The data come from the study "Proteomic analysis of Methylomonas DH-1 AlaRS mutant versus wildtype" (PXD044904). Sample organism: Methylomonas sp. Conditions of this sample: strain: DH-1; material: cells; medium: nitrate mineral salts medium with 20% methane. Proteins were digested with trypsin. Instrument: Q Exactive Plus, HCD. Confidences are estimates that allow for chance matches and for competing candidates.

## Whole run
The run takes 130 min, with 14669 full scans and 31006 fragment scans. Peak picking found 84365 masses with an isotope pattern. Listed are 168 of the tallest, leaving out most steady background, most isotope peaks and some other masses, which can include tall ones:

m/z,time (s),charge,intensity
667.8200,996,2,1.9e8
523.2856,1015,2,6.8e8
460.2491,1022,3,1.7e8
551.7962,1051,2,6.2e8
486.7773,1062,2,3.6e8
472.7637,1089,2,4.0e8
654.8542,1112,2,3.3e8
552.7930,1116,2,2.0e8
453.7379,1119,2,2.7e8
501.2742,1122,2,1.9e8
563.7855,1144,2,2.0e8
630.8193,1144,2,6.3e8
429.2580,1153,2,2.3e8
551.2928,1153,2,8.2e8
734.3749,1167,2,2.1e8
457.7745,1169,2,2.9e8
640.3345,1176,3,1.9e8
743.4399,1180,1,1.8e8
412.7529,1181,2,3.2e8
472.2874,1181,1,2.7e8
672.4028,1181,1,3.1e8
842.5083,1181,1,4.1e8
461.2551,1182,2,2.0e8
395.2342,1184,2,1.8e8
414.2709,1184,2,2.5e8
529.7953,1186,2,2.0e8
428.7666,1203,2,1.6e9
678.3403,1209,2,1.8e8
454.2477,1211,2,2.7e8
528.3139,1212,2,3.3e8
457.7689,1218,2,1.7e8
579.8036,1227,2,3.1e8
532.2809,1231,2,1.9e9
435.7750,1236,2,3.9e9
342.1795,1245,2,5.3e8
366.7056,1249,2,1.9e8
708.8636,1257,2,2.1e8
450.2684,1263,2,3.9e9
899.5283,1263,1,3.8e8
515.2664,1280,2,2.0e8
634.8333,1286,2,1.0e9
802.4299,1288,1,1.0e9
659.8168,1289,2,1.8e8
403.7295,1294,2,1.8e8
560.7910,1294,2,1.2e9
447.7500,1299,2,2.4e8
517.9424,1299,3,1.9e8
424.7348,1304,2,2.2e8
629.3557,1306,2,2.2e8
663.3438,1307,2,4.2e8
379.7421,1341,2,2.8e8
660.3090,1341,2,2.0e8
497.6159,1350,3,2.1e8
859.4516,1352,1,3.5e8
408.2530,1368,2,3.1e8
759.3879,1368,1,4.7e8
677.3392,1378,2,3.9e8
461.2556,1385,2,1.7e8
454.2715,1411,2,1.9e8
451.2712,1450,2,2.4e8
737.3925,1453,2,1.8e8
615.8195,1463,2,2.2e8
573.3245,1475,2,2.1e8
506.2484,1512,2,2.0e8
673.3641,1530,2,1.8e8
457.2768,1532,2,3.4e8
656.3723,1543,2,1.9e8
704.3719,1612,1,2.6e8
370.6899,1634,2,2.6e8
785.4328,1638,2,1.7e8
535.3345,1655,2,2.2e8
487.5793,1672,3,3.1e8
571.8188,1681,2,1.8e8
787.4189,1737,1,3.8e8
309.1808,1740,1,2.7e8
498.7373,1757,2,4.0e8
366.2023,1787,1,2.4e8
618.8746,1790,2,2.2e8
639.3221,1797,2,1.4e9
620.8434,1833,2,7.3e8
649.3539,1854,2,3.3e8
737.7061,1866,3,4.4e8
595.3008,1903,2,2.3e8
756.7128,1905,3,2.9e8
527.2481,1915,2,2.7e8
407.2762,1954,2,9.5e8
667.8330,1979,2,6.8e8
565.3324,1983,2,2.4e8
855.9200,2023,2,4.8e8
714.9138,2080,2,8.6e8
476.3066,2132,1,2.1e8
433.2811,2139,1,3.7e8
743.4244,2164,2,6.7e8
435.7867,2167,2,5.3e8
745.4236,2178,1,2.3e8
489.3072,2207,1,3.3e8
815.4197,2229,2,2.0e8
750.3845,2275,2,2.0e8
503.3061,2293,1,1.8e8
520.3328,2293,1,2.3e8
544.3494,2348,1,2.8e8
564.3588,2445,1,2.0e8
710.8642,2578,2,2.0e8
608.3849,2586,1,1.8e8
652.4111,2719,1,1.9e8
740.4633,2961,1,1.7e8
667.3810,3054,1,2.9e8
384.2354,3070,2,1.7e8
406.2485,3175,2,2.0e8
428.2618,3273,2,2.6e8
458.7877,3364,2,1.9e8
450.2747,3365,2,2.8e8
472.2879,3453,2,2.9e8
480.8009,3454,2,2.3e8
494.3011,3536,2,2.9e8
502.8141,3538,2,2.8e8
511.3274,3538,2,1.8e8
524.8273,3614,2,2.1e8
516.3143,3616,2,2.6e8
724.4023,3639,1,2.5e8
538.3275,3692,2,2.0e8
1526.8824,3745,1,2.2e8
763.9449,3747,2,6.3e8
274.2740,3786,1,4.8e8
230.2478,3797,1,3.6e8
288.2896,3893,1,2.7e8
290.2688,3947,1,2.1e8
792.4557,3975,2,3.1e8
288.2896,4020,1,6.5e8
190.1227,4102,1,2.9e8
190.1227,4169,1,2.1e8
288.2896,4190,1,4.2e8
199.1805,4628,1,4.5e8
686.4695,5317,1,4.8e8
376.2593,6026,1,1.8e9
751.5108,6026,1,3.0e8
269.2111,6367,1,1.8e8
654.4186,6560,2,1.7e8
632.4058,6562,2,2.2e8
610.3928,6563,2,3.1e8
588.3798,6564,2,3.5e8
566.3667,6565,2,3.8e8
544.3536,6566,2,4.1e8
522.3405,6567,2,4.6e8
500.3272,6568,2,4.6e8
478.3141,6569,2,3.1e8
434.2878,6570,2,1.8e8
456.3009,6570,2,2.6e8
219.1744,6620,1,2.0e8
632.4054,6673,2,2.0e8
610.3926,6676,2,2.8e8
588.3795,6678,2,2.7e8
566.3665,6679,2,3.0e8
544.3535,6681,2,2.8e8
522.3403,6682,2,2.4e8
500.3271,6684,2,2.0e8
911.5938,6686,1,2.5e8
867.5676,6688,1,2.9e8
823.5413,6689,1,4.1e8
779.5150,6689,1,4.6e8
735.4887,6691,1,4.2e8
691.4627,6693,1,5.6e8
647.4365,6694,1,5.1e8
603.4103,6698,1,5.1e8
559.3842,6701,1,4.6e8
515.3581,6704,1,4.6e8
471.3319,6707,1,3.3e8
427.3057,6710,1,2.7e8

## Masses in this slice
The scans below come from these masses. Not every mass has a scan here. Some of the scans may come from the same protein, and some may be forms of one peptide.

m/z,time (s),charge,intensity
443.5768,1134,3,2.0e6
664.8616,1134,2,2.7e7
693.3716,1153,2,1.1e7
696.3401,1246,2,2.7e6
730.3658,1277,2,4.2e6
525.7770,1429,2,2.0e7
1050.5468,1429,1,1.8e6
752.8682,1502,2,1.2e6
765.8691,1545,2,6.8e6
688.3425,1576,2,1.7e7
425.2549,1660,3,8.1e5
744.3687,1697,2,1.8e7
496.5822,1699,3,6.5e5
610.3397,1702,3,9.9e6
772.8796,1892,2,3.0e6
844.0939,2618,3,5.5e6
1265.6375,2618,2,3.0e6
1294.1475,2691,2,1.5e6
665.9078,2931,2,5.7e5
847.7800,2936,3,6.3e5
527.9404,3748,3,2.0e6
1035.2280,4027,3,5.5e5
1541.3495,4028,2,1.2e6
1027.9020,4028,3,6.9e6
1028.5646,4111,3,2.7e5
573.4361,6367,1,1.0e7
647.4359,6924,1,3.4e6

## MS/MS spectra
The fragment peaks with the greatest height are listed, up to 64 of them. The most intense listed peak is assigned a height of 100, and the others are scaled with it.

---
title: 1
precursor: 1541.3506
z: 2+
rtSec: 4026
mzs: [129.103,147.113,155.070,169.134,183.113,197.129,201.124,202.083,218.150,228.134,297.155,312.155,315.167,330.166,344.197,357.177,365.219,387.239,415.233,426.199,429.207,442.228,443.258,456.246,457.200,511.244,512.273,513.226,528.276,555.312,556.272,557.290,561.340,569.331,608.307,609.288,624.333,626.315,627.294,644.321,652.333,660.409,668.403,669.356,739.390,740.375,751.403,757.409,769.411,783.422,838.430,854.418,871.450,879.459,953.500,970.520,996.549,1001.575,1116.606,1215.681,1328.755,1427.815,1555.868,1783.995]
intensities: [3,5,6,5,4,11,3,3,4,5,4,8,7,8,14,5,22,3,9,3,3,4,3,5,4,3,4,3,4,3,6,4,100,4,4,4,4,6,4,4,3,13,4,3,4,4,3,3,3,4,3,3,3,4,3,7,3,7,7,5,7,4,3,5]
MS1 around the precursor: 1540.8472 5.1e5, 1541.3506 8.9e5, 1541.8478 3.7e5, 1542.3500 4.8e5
Interpretation: LSEINSLNVDLVDIQVLVDNNLVPVFAK selected as M+1
Certainty: 0.90
Matched peaks:
129.10  y1-H2O
147.11  y1
169.13  int(VP-CO)
183.11  b2-H2O
197.13  int(VP)
201.12  b2
202.08  int(NS)
218.15  y2
228.13  int(IN)
297.16  int(INS-H2O)
312.16  b3-H2O
315.17  int(INS)
330.17  b3
344.20  int(PVF)
357.18  int(EIN)
365.22  y3
415.23  int(PVFA)
429.21  int(NSLN)
442.23  int(LNVD)
456.25  int(VDIQ)
557.29  b5
561.34  y5
626.32  b6-H2O
627.29  b6-NH3
644.32  b6
660.41  y6
739.39  b7-H2O
740.38  b7-NH3
757.41  b7
854.42  b8-NH3
871.45  b8
953.50  b9-NH3
970.52  b9
1001.58  y9
1116.61  y10
1215.68  y11
1328.76  y12
1427.82  y13
1555.87  y14
1784.00  y16

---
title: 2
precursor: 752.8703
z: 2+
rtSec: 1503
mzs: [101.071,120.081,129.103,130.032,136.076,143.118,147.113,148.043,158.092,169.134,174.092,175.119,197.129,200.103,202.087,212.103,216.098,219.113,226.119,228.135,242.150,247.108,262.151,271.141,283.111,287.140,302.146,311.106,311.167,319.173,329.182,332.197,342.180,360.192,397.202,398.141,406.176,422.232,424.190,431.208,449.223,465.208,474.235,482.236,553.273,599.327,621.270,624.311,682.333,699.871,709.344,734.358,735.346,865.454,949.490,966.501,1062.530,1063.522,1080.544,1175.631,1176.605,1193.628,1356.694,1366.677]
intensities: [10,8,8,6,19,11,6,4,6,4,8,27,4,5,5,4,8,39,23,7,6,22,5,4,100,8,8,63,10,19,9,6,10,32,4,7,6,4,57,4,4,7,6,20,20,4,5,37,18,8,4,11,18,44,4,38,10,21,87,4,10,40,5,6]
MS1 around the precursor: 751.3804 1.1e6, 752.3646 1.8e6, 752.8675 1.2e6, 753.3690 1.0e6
Interpretation: M(ox)YLNTIQAAYGSR selected as M+1
Certainty: 0.99
Source protein: Large ribosomal subunit protein uL15 (rplO, A0AA91DAC4, Methylomonas koyamae)
Matched peaks:
101.07  Q immonium
136.08  Y immonium
158.09  y1-NH3
175.12  y1
200.10  int(QA)
216.10  int(NT)
228.14  int(LN)
242.15  int(IQ)
247.11  b2-CH4SO
262.15  y2
271.14  int(QAA)
283.11  a2
302.15  y3-NH3
311.11  b2
319.17  y3
329.18  int(LNT)
360.19  b3-CH4SO
406.18  b3-H2O
424.19  b3
465.21  y4-NH3
474.24  b4-CH4SO
482.24  y4
553.27  y5
621.27  b5-H2O
624.31  y6
734.36  b6-H2O
735.35  b6-NH3
865.45  y8
966.50  y9
1062.53  y10-H2O
1063.52  y10-NH3
1080.54  y10
1176.61  y11-NH3
1193.63  y11
1356.69  y12

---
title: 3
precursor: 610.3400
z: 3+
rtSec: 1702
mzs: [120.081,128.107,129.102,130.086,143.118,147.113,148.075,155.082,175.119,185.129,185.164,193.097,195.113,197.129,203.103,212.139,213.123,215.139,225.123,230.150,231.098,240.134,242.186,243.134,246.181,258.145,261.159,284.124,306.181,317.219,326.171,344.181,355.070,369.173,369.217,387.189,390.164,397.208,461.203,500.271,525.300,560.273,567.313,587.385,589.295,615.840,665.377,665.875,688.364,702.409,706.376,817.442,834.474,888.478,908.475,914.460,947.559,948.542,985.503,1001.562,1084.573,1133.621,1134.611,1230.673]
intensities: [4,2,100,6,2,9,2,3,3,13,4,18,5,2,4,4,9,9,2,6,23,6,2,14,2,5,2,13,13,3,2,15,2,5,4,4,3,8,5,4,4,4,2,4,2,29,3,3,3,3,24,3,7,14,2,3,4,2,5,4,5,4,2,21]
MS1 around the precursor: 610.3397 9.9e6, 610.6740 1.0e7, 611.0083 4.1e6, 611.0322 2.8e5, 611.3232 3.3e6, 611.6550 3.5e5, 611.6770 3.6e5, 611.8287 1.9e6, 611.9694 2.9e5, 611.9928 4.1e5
Interpretation: (cam)-VTELVPGEIKPYEAVK
Certainty: 0.70
Source protein: Periplasmic chaperone PpiD (A1507_03905, A0A177MZW2, Methylomonas koyamae), if the peptide is right
Matched peaks:
129.10  a1
130.09  y1-NH3
147.11  y1
155.08  int(PG)
197.13  int(VP)
203.10  int(TE-CO)
215.14  int(EL-CO)
225.12  int(EL-H2O)
230.15  a2
231.10  int(TE)
240.13  b2-H2O
242.19  int(IK)
243.13  int(EL)
246.18  y2
258.15  b2
284.12  int(PGE)
317.22  y3
326.17  int(TEL-H2O)
344.18  int(TEL)
369.17  b3-H2O
387.19  b3
390.16  int(PYE)
397.21  int(PGEI)
461.20  int(PYEA)
500.27  b4
525.30  int(PGEIK)
560.27  int(PYEAV)
567.31  y10++
615.84  y11++
665.38  y12++
665.88  y12++ 13C
688.36  y6-H2O
706.38  y6
817.44  y7-NH3
834.47  y7
947.56  y8
1133.62  y10
1230.67  y11

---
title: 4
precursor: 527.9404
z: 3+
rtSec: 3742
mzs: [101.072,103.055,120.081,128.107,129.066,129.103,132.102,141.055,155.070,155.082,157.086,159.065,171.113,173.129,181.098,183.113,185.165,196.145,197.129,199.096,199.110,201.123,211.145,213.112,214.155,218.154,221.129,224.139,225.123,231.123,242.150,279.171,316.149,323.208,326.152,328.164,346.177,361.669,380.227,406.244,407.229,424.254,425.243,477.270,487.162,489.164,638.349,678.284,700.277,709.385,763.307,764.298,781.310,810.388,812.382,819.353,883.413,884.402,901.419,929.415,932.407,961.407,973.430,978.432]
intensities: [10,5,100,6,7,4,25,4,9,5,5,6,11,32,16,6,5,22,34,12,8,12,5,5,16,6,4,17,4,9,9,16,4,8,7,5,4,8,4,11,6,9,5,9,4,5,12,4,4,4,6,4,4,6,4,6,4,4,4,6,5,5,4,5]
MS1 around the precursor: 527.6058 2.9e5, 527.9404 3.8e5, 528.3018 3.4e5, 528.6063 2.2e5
Interpretation: no reliable match

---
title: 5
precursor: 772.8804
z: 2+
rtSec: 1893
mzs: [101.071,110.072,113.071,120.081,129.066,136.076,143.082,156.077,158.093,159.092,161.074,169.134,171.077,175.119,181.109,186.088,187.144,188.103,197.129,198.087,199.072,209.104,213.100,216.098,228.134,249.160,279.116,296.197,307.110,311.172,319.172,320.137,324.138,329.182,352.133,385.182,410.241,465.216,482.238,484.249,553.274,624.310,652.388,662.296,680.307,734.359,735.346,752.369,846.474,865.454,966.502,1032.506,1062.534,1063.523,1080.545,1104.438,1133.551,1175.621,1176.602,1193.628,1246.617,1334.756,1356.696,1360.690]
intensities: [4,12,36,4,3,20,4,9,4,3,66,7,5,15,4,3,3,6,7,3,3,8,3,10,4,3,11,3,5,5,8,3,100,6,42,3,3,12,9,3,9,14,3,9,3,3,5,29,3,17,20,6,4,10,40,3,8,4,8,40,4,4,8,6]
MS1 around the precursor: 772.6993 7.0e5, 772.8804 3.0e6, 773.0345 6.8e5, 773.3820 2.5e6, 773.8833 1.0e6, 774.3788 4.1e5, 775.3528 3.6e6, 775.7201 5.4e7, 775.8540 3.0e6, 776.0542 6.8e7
Interpretation: (cam)-MYLNTIQAAYGSR
Certainty: 0.70
Other contenders: M(cam)YLNTIQAAYGSR, probability 0.20
Source protein: Large ribosomal subunit protein uL15 (rplO, A0AA91DAC4, Methylomonas koyamae)
Matched peaks (first sequence):
101.07  Q immonium
136.08  Y immonium
143.08  int(AA)
158.09  y1-NH3
161.07  a1
175.12  y1
188.10  int(NT-CO)
198.09  int(NT-H2O)
216.10  int(NT)
228.13  int(LN)
311.17  int(LNT-H2O)
319.17  y3
324.14  a2
329.18  int(LNT)
352.13  b2
465.22  b3
482.24  y4
553.27  y5
624.31  y6
662.30  b5-H2O
680.31  b5
734.36  y7-H2O
735.35  y7-NH3
752.37  y7
865.45  y8
966.50  y9
1062.53  y10-H2O
1063.52  b9
1080.55  y10
1175.62  y11-H2O
1176.60  y11-NH3
1193.63  y11
1356.70  y12

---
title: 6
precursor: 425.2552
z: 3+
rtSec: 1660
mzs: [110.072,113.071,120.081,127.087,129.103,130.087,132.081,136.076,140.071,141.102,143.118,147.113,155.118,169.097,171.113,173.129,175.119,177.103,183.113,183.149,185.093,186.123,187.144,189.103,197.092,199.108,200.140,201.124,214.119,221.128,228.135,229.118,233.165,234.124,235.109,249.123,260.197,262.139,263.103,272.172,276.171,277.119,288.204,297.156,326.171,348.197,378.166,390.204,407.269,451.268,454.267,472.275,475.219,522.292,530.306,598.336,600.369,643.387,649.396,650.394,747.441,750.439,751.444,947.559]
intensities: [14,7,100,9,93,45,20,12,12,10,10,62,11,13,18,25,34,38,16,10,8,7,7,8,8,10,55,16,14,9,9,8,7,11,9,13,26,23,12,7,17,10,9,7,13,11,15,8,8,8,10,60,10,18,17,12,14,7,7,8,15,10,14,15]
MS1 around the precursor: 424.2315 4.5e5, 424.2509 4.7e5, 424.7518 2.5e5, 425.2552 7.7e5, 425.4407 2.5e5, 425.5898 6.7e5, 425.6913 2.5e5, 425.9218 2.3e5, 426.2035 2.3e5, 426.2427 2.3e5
Interpretation: VNISLFKPIDK
Certainty: 0.99
Source protein: Ribosome maturation factor RimP (rimP, A0A177N3A0, Methylomonas koyamae)
Matched peaks:
120.08  F immonium
129.10  y1-H2O
130.09  y1-NH3
147.11  y1
186.12  a2
197.09  b2-NH3
214.12  b2
262.14  y2
326.17  int(PID)
454.27  y4-H2O
472.28  y4
600.37  y5
747.44  y6
947.56  y8

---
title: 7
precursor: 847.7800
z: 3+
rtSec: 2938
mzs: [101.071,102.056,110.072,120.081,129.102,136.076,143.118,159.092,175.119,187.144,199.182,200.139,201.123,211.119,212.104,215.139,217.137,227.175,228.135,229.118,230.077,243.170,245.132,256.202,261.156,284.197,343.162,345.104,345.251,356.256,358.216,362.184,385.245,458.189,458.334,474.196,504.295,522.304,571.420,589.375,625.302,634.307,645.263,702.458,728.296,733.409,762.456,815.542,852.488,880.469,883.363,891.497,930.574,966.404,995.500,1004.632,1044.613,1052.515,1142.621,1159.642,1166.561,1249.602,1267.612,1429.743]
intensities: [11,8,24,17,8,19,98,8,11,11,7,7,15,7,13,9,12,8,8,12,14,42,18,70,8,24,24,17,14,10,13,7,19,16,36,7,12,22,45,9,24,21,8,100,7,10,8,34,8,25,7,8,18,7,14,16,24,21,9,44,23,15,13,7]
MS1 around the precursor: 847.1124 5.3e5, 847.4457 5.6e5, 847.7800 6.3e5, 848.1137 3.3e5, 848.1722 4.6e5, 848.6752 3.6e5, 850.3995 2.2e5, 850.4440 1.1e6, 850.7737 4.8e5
Interpretation: no reliable match

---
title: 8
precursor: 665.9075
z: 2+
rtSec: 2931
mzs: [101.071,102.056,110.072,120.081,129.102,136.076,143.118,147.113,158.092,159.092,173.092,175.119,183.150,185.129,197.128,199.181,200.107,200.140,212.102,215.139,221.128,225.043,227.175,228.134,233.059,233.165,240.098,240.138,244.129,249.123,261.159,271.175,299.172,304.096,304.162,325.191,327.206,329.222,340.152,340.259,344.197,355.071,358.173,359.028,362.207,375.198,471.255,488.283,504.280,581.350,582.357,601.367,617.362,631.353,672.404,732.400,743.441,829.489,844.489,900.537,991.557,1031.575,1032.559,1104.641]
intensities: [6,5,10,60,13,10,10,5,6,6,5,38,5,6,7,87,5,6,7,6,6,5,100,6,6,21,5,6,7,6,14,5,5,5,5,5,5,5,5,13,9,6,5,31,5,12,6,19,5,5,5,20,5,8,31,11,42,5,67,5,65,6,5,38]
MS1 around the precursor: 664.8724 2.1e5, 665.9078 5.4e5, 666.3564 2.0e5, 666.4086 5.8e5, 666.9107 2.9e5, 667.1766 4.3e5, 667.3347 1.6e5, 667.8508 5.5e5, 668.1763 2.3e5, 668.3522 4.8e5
Interpretation: LLLFTAALLAER
Certainty: 0.99
Source protein: Urease subunit gamma (ureA, A0ABY2CPF7, Methylomonas methanica)
Matched peaks:
102.06  E immonium
120.08  F immonium
158.09  y1-NH3
173.09  int(TA)
175.12  y1
185.13  int(AL)
199.18  a2
221.13  int(FT-CO)
227.18  b2
233.17  int(LF-CO)
244.13  int(TAA)
249.12  int(FT)
261.16  int(LF)
304.16  y2
340.26  b3
344.20  int(LFT-H2O)
358.17  y3-NH3
362.21  int(LFT)
375.20  y3
471.26  y4-NH3
488.28  y4
601.37  y5
672.40  y6
743.44  y7
844.49  y8
991.56  y9
1104.64  y10

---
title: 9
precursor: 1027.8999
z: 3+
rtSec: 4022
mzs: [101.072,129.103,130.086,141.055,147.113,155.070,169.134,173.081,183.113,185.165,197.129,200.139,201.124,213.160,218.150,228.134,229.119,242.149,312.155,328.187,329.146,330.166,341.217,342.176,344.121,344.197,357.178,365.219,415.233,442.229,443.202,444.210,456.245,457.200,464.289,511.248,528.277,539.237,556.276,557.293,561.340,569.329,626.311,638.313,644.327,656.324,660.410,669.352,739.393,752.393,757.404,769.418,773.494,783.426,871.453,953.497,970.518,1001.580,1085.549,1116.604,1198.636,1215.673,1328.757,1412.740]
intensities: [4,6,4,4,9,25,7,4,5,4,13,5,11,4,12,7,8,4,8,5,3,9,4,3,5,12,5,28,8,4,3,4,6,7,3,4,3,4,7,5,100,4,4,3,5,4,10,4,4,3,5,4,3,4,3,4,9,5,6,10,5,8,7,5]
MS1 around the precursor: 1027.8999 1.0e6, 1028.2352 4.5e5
Interpretation: LSEINSLNVDLVDIEVLVDNNLVPVFAK
Certainty: 0.75
Other contenders: LSEINSLNVDLVDIQVLVDNNLVPVFAK selected as M+1, probability 0.20
Source protein: Large ribosomal subunit protein uL15 (rplO, A0AA91DAC4, Methylomonas koyamae), if the peptide is right
Matched peaks (first sequence):
129.10  y1-H2O
130.09  y1-NH3
147.11  y1
169.13  int(VP-CO)
183.11  y3++
185.17  int(LV-CO)
197.13  int(VP)
200.14  y2-H2O
201.12  b2
213.16  int(LV)
218.15  y2
228.13  int(IN)
229.12  int(DL)
312.16  b3-H2O
328.19  int(VDL)
329.15  int(NVD)
330.17  b3
342.18  int(NNL)
344.12  int(DNN)
344.20  int(PVF)
357.18  int(EIN)
365.22  y3
415.23  int(PVFA)
442.23  int(LNVD)
444.21  int(SEIN)
464.29  y4
557.29  b5
561.34  y5
626.31  b6-H2O
644.33  b6
660.41  y6
739.39  b7-H2O
757.40  b7
773.49  y7
871.45  b8
953.50  b9-NH3
970.52  b9
1001.58  y9
1085.55  b10
1116.60  y10
1198.64  b11
1215.67  y11
1328.76  y12
1412.74  b13

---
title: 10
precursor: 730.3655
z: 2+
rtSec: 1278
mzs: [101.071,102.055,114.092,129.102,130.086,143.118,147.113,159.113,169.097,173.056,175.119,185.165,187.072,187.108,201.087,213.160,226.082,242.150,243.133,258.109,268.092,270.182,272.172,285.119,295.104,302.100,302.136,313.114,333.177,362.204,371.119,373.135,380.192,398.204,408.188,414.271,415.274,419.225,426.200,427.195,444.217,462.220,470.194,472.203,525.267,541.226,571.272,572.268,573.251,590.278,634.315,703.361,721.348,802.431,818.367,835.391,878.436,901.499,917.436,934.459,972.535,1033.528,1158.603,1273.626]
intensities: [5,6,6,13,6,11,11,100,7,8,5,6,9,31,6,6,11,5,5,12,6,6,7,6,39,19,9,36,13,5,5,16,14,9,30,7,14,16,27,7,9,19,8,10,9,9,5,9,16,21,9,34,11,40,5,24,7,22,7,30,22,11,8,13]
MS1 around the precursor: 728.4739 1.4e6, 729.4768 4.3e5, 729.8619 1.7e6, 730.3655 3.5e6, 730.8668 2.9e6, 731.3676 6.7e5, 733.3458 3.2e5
Interpretation: SVDGEAVVIQEGEK
Certainty: 0.99
Source protein: Ribosome maturation factor RimP (rimP, A0A177N3A0, Methylomonas koyamae)
Matched peaks:
101.07  Q immonium
102.06  E immonium
129.10  y1-H2O
130.09  y1-NH3
147.11  y1
159.11  a2
169.10  b2-H2O
173.06  int(DG)
185.17  int(VI-CO)
187.07  int(GE)
187.11  b2
201.09  int(EA)
213.16  int(VI)
242.15  int(IQ)
258.11  int(QE)
270.18  int(AVV)
302.10  int(DGE)
302.14  b3
333.18  y3
373.14  int(DGEA)
462.22  y4
541.23  b6-H2O
572.27  y5-H2O
573.25  y5-NH3
590.28  y5
703.36  y6
802.43  y7
901.50  y8
972.54  y9
1158.60  y11
1273.63  y12

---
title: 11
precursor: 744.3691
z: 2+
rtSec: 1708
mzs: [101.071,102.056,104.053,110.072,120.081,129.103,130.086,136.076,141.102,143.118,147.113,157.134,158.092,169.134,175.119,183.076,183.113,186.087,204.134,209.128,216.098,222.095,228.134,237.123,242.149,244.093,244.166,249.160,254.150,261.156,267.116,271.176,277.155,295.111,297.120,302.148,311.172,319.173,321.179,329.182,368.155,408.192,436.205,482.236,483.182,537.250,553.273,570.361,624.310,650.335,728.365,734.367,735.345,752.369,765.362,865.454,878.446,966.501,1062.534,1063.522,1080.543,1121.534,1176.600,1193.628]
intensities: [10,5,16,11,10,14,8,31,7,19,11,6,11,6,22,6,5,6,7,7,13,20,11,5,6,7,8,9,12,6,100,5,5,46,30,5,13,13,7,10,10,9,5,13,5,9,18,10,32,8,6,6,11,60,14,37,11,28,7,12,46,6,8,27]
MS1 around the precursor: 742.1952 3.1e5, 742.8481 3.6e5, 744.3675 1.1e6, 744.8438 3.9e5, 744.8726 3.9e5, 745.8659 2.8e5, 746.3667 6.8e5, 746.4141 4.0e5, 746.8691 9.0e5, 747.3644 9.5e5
Interpretation: MYLNTIQAAYGSR
Certainty: 0.99
Source protein: Large ribosomal subunit protein uL15 (rplO, A0AA91DAC4, Methylomonas koyamae)
Matched peaks:
101.07  Q immonium
104.05  M immonium
136.08  Y immonium
158.09  y1-NH3
175.12  y1
216.10  int(NT)
228.13  int(LN)
242.15  int(IQ)
249.16  int(YL-CO)
267.12  a2
277.16  int(YL)
295.11  b2
302.15  y3-NH3
311.17  int(LNT-H2O)
319.17  y3
329.18  int(LNT)
408.19  b3
482.24  y4
553.27  y5
624.31  y6
735.35  y7-NH3
752.37  y7
865.45  y8
966.50  y9
1062.53  y10-H2O
1063.52  y10-NH3
1080.54  y10
1176.60  y11-NH3
1193.63  y11

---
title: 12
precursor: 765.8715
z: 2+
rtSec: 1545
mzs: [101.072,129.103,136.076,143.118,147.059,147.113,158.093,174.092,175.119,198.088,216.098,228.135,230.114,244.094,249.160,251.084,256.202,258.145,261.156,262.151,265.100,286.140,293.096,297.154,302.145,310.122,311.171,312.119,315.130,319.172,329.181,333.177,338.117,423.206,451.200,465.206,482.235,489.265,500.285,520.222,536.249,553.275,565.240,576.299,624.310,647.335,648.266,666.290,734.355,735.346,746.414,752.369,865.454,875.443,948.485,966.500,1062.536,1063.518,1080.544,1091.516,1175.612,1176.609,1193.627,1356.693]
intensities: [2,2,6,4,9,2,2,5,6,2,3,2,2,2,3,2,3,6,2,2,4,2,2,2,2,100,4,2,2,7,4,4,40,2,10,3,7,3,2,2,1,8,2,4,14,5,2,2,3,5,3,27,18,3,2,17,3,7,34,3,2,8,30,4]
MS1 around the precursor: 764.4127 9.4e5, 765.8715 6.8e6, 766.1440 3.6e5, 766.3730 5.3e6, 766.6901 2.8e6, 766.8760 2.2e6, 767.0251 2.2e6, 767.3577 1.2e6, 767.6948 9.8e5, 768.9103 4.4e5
Compared with scan 11, this peptide measures about 43.00 Da heavier. The peaks in common include scan 11's y4, y5, y6, y7, y8, y9, y10 and y11. Moved by the same mass: scan 11's b2 to 338.12, b3 to 451.20.
Interpretation: (carb)-MYLNTIQAAYGSR
Certainty: 0.90
Source protein: Large ribosomal subunit protein uL15 (rplO, A0AA91DAC4, Methylomonas koyamae)
Matched peaks:
101.07  Q immonium
136.08  Y immonium
147.06  a1
158.09  y1-NH3
175.12  y1
198.09  int(NT-H2O)
216.10  int(NT)
228.14  int(LN)
262.15  y2
302.15  y3-NH3
310.12  a2
311.17  int(LNT-H2O)
319.17  y3
329.18  int(LNT)
338.12  b2
423.21  a3
451.20  b3
465.21  y4-NH3
482.24  y4
536.25  y5-NH3
553.28  y5
565.24  b4
624.31  y6
666.29  b5
734.36  y7-H2O
735.35  y7-NH3
752.37  y7
865.45  y8
948.49  y9-H2O
966.50  y9
1062.54  y10-H2O
1063.52  y10-NH3
1080.54  y10
1175.61  y11-H2O
1176.61  y11-NH3
1193.63  y11
1356.69  y12

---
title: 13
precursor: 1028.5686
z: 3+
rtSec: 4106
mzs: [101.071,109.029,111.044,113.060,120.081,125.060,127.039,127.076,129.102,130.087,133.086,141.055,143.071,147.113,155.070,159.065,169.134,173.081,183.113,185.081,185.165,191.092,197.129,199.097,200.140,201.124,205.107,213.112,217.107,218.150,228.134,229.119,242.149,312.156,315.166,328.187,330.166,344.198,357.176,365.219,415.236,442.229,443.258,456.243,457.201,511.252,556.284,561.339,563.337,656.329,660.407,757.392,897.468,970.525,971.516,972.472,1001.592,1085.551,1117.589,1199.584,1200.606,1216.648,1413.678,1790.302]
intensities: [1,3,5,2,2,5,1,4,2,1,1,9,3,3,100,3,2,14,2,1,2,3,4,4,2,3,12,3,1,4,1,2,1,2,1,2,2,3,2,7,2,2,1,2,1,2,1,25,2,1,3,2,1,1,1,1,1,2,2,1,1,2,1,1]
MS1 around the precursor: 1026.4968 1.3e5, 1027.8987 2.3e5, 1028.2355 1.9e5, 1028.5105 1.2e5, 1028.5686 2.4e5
Interpretation: LSEINSLNVDLVDIEVLVDNNLVPVFAK selected as M+2
Certainty: 0.40
Other contenders: LSEINSLNVDLVDIEVLVDN(deam)NLVPVFAK selected as M+1, probability 0.25; LSEINSLNVDLVDIEVLVDNN(deam)LVPVFAK selected as M+1, probability 0.20
Source protein: Large ribosomal subunit protein uL15 (rplO, A0AA91DAC4, Methylomonas koyamae)
Matched peaks (first sequence):
120.08  F immonium
129.10  y1-H2O
130.09  y1-NH3
147.11  y1
183.11  y3++
200.14  y2-H2O
201.12  b2
218.15  y2
312.16  b3-H2O
315.17  int(INS)
328.19  int(VDL)
330.17  b3
344.20  int(PVF)
357.18  int(EIN)
365.22  y3
415.24  int(PVFA)
442.23  int(LNVD)
561.34  y5
660.41  y6
970.53  b9
1085.55  b10

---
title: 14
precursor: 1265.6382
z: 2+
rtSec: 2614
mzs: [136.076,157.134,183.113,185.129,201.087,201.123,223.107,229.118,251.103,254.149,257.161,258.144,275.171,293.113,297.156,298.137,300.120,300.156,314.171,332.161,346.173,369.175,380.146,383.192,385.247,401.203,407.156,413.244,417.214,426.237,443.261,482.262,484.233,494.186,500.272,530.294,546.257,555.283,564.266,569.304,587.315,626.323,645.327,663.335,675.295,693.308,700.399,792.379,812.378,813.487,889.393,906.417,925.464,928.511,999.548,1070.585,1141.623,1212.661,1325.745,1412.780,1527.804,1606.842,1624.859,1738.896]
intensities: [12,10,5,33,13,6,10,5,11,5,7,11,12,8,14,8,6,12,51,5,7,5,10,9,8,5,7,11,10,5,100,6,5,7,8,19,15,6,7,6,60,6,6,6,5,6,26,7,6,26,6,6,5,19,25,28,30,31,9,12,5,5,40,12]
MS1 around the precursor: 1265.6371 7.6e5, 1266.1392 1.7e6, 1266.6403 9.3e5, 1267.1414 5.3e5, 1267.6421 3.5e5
Interpretation: LAEVSYENPDSLAAAADLLGSPAQK
Certainty: 0.99
Source protein: Periplasmic chaperone PpiD (A1507_03905, A0A177MZW2, Methylomonas koyamae)
Matched peaks:
136.08  Y immonium
157.13  a2
183.11  int(SL-H2O)
185.13  b2
201.09  int(AE)
201.12  int(SL)
223.11  int(SY-CO)
229.12  int(EV)
251.10  int(SY)
257.16  y2-H2O
258.14  y2-NH3
275.17  y2
293.11  int(YE)
297.16  int(PAQ)
300.12  int(PDS)
300.16  int(AEV)
314.17  b3
380.15  int(SYE)
385.25  a4
407.16  int(YEN)
413.24  b4
426.24  y4-NH3
443.26  y4
482.26  b5-H2O
494.19  int(SYEN)
500.27  b5
530.29  y5
569.30  y6-H2O
587.32  y6
645.33  b6-H2O
663.34  b6
700.40  y7
792.38  b7
813.49  y8
889.39  b8-NH3
906.42  b8
925.46  y19-H2O++
928.51  y9
999.55  y10
1070.59  y11
1141.62  y12
1212.66  y13
1325.75  y14
1412.78  y15
1527.80  y16
1606.84  y17-H2O
1624.86  y17
1738.90  y18

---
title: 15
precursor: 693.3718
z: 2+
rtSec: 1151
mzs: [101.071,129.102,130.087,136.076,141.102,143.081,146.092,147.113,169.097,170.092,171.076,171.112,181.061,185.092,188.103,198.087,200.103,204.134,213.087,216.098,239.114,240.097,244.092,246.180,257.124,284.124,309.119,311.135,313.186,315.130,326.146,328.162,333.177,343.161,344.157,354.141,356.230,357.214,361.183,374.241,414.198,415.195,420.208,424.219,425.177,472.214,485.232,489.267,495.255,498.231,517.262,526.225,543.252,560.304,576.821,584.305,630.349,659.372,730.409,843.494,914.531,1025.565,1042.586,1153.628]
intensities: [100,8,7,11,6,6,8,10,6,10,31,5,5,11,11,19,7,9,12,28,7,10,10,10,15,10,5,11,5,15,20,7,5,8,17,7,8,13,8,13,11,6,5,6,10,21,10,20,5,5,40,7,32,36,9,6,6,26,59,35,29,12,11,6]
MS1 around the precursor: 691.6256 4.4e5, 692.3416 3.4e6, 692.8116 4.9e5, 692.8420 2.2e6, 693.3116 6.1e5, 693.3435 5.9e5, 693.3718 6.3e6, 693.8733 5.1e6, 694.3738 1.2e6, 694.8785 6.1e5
Interpretation: (cam)-ASQQAIAVADQVK
Certainty: 0.70
Source protein: Periplasmic chaperone PpiD (A1507_03905, A0A177MZW2, Methylomonas koyamae), if the peptide is right
Matched peaks:
101.07  a1
129.10  y1-H2O
130.09  y1-NH3
147.11  y1
171.11  int(AV)
188.10  a2
198.09  b2-H2O
200.10  int(QA)
216.10  b2
244.09  int(DQ)
246.18  y2
257.12  int(QQ)
313.19  int(QAI)
315.13  int(ADQ)
326.15  b3-H2O
328.16  int(QQA)
343.16  int(DQV)
344.16  b3
356.23  y3-H2O
357.21  y3-NH3
374.24  y3
414.20  int(VADQ)
415.20  int(SQQA)
472.21  b4
489.27  y4
526.23  b5-NH3
543.25  b5
560.30  y5
576.82  y11-H2O++
659.37  y6
730.41  y7
843.49  y8
914.53  y9
1025.57  y10-NH3
1042.59  y10
1153.63  y11-NH3

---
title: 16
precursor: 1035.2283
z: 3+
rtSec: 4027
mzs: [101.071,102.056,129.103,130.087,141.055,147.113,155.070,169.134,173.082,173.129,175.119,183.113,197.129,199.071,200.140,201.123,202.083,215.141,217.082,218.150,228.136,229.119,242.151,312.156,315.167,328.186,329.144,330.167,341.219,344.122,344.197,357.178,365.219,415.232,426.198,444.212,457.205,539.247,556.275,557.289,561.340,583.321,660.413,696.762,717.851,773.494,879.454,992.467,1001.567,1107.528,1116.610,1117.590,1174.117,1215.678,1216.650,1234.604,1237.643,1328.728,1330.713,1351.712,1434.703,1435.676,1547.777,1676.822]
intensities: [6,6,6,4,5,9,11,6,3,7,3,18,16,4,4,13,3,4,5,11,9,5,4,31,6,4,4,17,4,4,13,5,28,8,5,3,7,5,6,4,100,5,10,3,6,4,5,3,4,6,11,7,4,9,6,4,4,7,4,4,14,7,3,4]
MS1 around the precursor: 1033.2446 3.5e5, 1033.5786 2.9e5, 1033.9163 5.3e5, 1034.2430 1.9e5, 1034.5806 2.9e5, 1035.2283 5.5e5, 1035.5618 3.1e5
Interpretation: LSEINSLNVDLVDIEVLVDNNLVPVFAK and a sodium ion in place of a proton (+21.982 Da), position not fixed by the fragments
Certainty: 0.90
Source protein: Large ribosomal subunit protein uL15 (rplO, A0AA91DAC4, Methylomonas koyamae)
Matched peaks:
102.06  E immonium
129.10  y1-H2O
130.09  y1-NH3
147.11  y1
169.13  int(VP-CO)
173.13  a2
183.11  y3++
197.13  int(VP)
199.07  int(SE-H2O)
200.14  y2-H2O
201.12  b2
202.08  int(NS)
217.08  int(SE)
218.15  y2
228.14  int(IN)
229.12  int(DI)
312.16  b3-H2O
315.17  int(INS)
328.19  int(LVD)
329.14  int(VDN)
330.17  b3
344.12  int(DNN)
344.20  int(PVF)
357.18  int(EIN)
365.22  y3
415.23  int(PVFA)
444.21  int(SEIN)
457.21  int(DNNL)
557.29  b5
561.34  y5
660.41  y6
773.49  y7
1001.57  y9
1107.53  b10
1116.61  y10
1174.12  y21++
1215.68  y11
1434.70  b13
1547.78  b14
1676.82  b15

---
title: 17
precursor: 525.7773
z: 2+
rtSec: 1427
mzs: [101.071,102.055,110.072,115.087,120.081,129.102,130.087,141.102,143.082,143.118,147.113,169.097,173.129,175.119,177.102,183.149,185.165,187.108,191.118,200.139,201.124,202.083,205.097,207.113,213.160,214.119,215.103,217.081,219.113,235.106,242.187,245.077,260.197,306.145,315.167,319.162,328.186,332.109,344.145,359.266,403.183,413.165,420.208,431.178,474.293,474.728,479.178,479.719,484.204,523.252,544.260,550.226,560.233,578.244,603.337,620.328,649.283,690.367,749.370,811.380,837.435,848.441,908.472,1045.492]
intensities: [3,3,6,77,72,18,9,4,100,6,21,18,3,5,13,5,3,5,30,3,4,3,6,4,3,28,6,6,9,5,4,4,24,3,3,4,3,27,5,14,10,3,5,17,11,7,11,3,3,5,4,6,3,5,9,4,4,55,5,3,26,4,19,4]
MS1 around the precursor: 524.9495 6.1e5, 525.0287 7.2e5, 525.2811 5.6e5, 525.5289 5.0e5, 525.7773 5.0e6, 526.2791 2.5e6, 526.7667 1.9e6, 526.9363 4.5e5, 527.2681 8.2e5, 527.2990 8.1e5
Interpretation: AAAFSEDVLK
Certainty: 0.99
Source protein: Periplasmic chaperone PpiD (A1507_03905, A0A177MZW2, Methylomonas koyamae)
Matched peaks:
102.06  E immonium
115.09  a2
120.08  F immonium
129.10  y1-H2O
130.09  y1-NH3
143.08  b2
147.11  y1
185.17  int(VL-CO)
187.11  int(DV-CO)
191.12  int(AF-CO)
207.11  int(FS-CO)
213.16  int(VL)
214.12  b3
215.10  int(DV)
217.08  int(SE)
219.11  int(AF)
235.11  int(FS)
242.19  y2-H2O
245.08  int(ED)
260.20  y2
306.15  int(AFS)
328.19  int(DVL)
332.11  int(SED)
344.15  int(EDV)
359.27  y3
431.18  int(SEDV)
474.29  y4
479.18  int(FSED)
603.34  y5
690.37  y6
837.44  y7
908.47  y8

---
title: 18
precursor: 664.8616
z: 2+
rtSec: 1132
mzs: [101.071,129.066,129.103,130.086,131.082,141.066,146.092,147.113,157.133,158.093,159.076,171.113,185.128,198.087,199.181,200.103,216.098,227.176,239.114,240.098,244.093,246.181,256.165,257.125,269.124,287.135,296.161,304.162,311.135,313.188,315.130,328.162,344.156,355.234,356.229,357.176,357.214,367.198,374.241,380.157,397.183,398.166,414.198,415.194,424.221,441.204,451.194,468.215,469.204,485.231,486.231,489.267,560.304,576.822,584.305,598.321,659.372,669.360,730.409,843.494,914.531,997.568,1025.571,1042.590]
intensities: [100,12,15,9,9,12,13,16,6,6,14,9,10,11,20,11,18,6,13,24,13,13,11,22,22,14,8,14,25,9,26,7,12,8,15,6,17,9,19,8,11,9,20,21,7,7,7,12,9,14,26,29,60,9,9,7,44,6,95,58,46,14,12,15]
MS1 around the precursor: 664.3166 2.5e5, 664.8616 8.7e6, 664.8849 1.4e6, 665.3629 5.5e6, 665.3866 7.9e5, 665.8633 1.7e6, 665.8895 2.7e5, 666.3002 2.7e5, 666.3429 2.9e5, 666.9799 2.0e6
Interpretation: ASQQAIAVADQVK
Certainty: 0.99
Source protein: Periplasmic chaperone PpiD (A1507_03905, A0A177MZW2, Methylomonas koyamae)
Matched peaks:
101.07  Q immonium
129.10  y1-H2O
130.09  y1-NH3
131.08  a2
141.07  b2-H2O
147.11  y1
157.13  int(AI-CO)
159.08  b2
171.11  int(AV)
185.13  int(AI)
198.09  int(SQ-H2O)
200.10  int(QA)
216.10  int(SQ)
244.09  int(DQ)
246.18  y2
256.17  int(AIA)
257.13  int(QQ)
269.12  b3-H2O
287.14  b3
313.19  int(QAI)
315.13  int(ADQ)
328.16  int(QQA)
344.16  int(SQQ)
355.23  int(AIAV)
356.23  y3-H2O
357.18  int(AVAD)
357.21  y3-NH3
374.24  y3
397.18  b4-H2O
398.17  b4-NH3
414.20  int(VADQ)
415.19  b4
468.22  b5-H2O
469.20  b5-NH3
486.23  b5
489.27  y4
560.30  y5
576.82  y11-H2O++
659.37  y6
730.41  y7
843.49  y8
914.53  y9
1025.57  y10-NH3
1042.59  y10

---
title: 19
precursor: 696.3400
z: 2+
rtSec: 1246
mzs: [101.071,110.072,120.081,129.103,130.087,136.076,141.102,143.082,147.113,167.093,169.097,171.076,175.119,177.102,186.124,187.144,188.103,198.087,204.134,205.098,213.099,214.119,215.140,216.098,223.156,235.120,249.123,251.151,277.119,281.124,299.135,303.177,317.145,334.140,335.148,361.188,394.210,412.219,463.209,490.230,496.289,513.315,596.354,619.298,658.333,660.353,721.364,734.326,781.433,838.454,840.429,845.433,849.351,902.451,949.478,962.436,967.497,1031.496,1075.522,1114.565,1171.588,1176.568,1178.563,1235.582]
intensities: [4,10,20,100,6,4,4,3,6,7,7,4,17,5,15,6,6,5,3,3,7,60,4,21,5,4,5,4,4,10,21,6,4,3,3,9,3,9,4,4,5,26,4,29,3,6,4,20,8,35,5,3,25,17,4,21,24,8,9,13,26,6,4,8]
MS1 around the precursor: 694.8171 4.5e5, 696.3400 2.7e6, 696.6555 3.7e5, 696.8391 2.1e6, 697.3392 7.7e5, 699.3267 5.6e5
Interpretation: (cam)-VGFEGGQM(ox)PLQR
Certainty: 0.85
Source protein: Large ribosomal subunit protein uL15 (rplO, A0AA91DAC4, Methylomonas koyamae)
Matched peaks:
101.07  Q immonium
120.08  F immonium
129.10  a1
175.12  y1
177.10  int(GF-CO)
186.12  a2
205.10  int(GF)
214.12  b2
249.12  int(FE-CO)
277.12  int(FE)
303.18  y2
334.14  int(GFE)
361.19  b3
490.23  b4
496.29  y4-NH3
513.32  y4
596.35  y5-CH4SO
660.35  y5
781.43  y7-CH4SO
838.45  y8-CH4SO
845.43  y7
902.45  y8
967.50  y9-CH4SO
1031.50  y9
1114.57  y10-CH4SO
1171.59  y11-CH4SO
1178.56  y10
1235.58  y11

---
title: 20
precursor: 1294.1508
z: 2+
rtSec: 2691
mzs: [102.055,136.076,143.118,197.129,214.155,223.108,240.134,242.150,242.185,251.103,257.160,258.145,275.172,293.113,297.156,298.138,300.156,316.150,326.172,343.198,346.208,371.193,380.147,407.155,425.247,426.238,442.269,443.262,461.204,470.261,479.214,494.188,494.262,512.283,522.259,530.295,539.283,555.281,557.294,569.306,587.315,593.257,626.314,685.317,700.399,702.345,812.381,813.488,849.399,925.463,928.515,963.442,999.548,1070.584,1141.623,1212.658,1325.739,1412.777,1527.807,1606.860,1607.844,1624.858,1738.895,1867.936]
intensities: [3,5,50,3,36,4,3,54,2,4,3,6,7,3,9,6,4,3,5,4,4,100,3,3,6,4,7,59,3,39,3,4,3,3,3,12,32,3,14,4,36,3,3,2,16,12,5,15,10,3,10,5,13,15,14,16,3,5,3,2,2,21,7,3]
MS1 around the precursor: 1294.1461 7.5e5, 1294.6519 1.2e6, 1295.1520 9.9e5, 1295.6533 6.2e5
Relative to scan 14, the neutral mass is about 57.03 Da heavier. Shared peaks include that scan's y11, y12, y13, y14, y15, y16, y17 and y18. Moved by the same mass: scan 14's b2 to 242.15, b3 to 371.19, b4 to 470.26, b5 to 557.29, b7 to 849.40.
Interpretation: (cam)-LAEVSYENPDSLAAAADLLGSPAQK
Certainty: 0.75
Source protein: Periplasmic chaperone PpiD (A1507_03905, A0A177MZW2, Methylomonas koyamae), if the peptide is right
Matched peaks:
102.06  E immonium
136.08  Y immonium
143.12  a1
214.16  a2
223.11  int(SY-CO)
242.15  b2
251.10  int(SY)
257.16  y2-H2O
258.15  y2-NH3
275.17  y2
293.11  int(YE)
297.16  int(PAQ)
298.14  int(EVS-H2O)
300.16  int(AEV)
316.15  int(EVS)
343.20  a3
346.21  y3
371.19  b3
380.15  int(SYE)
407.16  int(YEN)
426.24  y4-NH3
442.27  a4
443.26  y4
470.26  b4
479.21  int(EVSY)
494.19  int(SYEN)
512.28  y5-H2O
530.30  y5
539.28  b5-H2O
555.28  int(PDSLAA)
557.29  b5
569.31  y6-H2O
587.32  y6
700.40  y7
702.35  b6-H2O
813.49  y8
849.40  b7
925.46  y19-H2O++
928.52  y9
963.44  b8
999.55  y10
1070.58  y11
1141.62  y12
1212.66  y13
1325.74  y14
1412.78  y15
1527.81  y16
1624.86  y17
1738.90  y18
1867.94  y19

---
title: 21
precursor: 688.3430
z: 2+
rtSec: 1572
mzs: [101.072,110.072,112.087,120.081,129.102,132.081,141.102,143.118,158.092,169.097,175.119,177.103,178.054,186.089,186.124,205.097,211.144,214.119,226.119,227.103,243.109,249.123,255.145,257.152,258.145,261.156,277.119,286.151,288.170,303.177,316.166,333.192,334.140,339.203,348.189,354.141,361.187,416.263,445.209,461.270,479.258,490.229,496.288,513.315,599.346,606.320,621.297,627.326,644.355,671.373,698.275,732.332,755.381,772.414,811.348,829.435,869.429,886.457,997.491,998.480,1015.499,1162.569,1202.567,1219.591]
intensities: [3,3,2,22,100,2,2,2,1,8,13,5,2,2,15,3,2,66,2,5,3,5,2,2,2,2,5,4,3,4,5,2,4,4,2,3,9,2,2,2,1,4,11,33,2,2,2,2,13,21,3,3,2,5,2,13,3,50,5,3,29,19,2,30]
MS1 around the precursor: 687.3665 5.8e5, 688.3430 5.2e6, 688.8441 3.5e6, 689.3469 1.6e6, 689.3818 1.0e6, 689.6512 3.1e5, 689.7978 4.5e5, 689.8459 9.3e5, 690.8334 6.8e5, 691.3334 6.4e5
Compared with scan 19, this peptide measures about 15.99 Da lighter. The peaks in common include scan 19's b2, b3, b4, y1, y2 and y4. Moved by the same mass: scan 19's y5 to 644.36, y7 to 829.44, y8 to 886.46, y9 to 1015.50, y10 to 1162.57.
Interpretation: (cam)-VGFEGGQMPLQR
Certainty: 0.85
Source protein: Large ribosomal subunit protein uL15 (rplO, A0AA91DAC4, Methylomonas koyamae)
Matched peaks:
101.07  Q immonium
112.09  R-NH3 immonium
120.08  F immonium
129.10  a1
158.09  y1-NH3
175.12  y1
177.10  int(GF-CO)
186.09  int(GQ)
186.12  a2
205.10  int(GF)
211.14  int(PL)
214.12  b2
243.11  int(GGQ)
249.12  int(FE-CO)
277.12  int(FE)
286.15  y2-NH3
303.18  y2
333.19  a3
334.14  int(GFE)
339.20  int(PLQ)
361.19  b3
416.26  y3
490.23  b4
496.29  y4-NH3
513.32  y4
627.33  y5-NH3
644.36  y5
732.33  b7
755.38  y6-NH3
772.41  y6
829.44  y7
869.43  y8-NH3
886.46  y8
997.49  y9-H2O
998.48  y9-NH3
1015.50  y9
1162.57  y10
1202.57  y11-NH3
1219.59  y11

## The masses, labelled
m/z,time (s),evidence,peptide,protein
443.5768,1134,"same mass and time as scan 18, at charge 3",ASQQAIAVADQVK,Periplasmic chaperone PpiD (A0A177MZW2)
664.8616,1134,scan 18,ASQQAIAVADQVK,Periplasmic chaperone PpiD (A0A177MZW2)
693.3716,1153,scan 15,(cam)-ASQQAIAVADQVK (uncertain),"Periplasmic chaperone PpiD (A0A177MZW2), if the peptide is right"
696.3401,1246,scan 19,(cam)-VGFEGGQM(ox)PLQR,rplO
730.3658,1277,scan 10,SVDGEAVVIQEGEK,rimP
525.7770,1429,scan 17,AAAFSEDVLK,Periplasmic chaperone PpiD (A0A177MZW2)
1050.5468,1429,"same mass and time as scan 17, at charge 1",AAAFSEDVLK,Periplasmic chaperone PpiD (A0A177MZW2)
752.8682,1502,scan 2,M(ox)YLNTIQAAYGSR selected as M+1,rplO
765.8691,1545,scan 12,(carb)-MYLNTIQAAYGSR,rplO
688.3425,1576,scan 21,(cam)-VGFEGGQMPLQR,rplO
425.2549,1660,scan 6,VNISLFKPIDK,rimP
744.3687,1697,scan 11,MYLNTIQAAYGSR,rplO
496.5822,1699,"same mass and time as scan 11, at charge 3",MYLNTIQAAYGSR,rplO
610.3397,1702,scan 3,(cam)-VTELVPGEIKPYEAVK (uncertain),"Periplasmic chaperone PpiD (A0A177MZW2), if the peptide is right"
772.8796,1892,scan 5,(cam)-MYLNTIQAAYGSR (site uncertain),rplO
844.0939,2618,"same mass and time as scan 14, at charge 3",LAEVSYENPDSLAAAADLLGSPAQK,Periplasmic chaperone PpiD (A0A177MZW2)
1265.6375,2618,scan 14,LAEVSYENPDSLAAAADLLGSPAQK,Periplasmic chaperone PpiD (A0A177MZW2)
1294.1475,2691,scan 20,(cam)-LAEVSYENPDSLAAAADLLGSPAQK (uncertain),"Periplasmic chaperone PpiD (A0A177MZW2), if the peptide is right"
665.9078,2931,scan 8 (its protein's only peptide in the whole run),LLLFTAALLAER,ureA (rests on one peptide)
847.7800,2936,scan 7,unlabelled,-
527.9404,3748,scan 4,unlabelled,-
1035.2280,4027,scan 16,LSEINSLNVDLVDIEVLVDNNLVPVFAK with a sodium ion in place of a proton (+21.982 Da); the site is not settled,rplO
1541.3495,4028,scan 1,LSEINSLNVDLVDIQVLVDNNLVPVFAK selected as M+1,-
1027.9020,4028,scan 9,LSEINSLNVDLVDIEVLVDNNLVPVFAK (uncertain),"rplO, if the peptide is right"
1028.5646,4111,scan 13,LSEINSLNVDLVDIEVLVDNNLVPVFAK selected as M+2 (uncertain),rplO
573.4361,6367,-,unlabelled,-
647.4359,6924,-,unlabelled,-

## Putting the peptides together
- Scans 2, 5, 11, 12, 13, 16, 19 and 21: 3 peptides of Large ribosomal subunit protein uL15 (rplO, A0AA91DAC4, Methylomonas koyamae). These scans cover residues 1-13, 48-59 and 79-106 of its 144 residues. Scan 9 may belong here too.
- Scans 6 and 10: 2 peptides of Ribosome maturation factor RimP (rimP, A0A177N3A0, Methylomonas koyamae). These scans cover residues 100-110 and 120-133 of its 161 residues.
- Scans 14, 17 and 18: 3 peptides of Periplasmic chaperone PpiD (A1507_03905, A0A177MZW2, Methylomonas koyamae). These scans cover residues 390-414, 434-443 and 489-501 of its 622 residues. Scans 3, 15 and 20 may belong here too.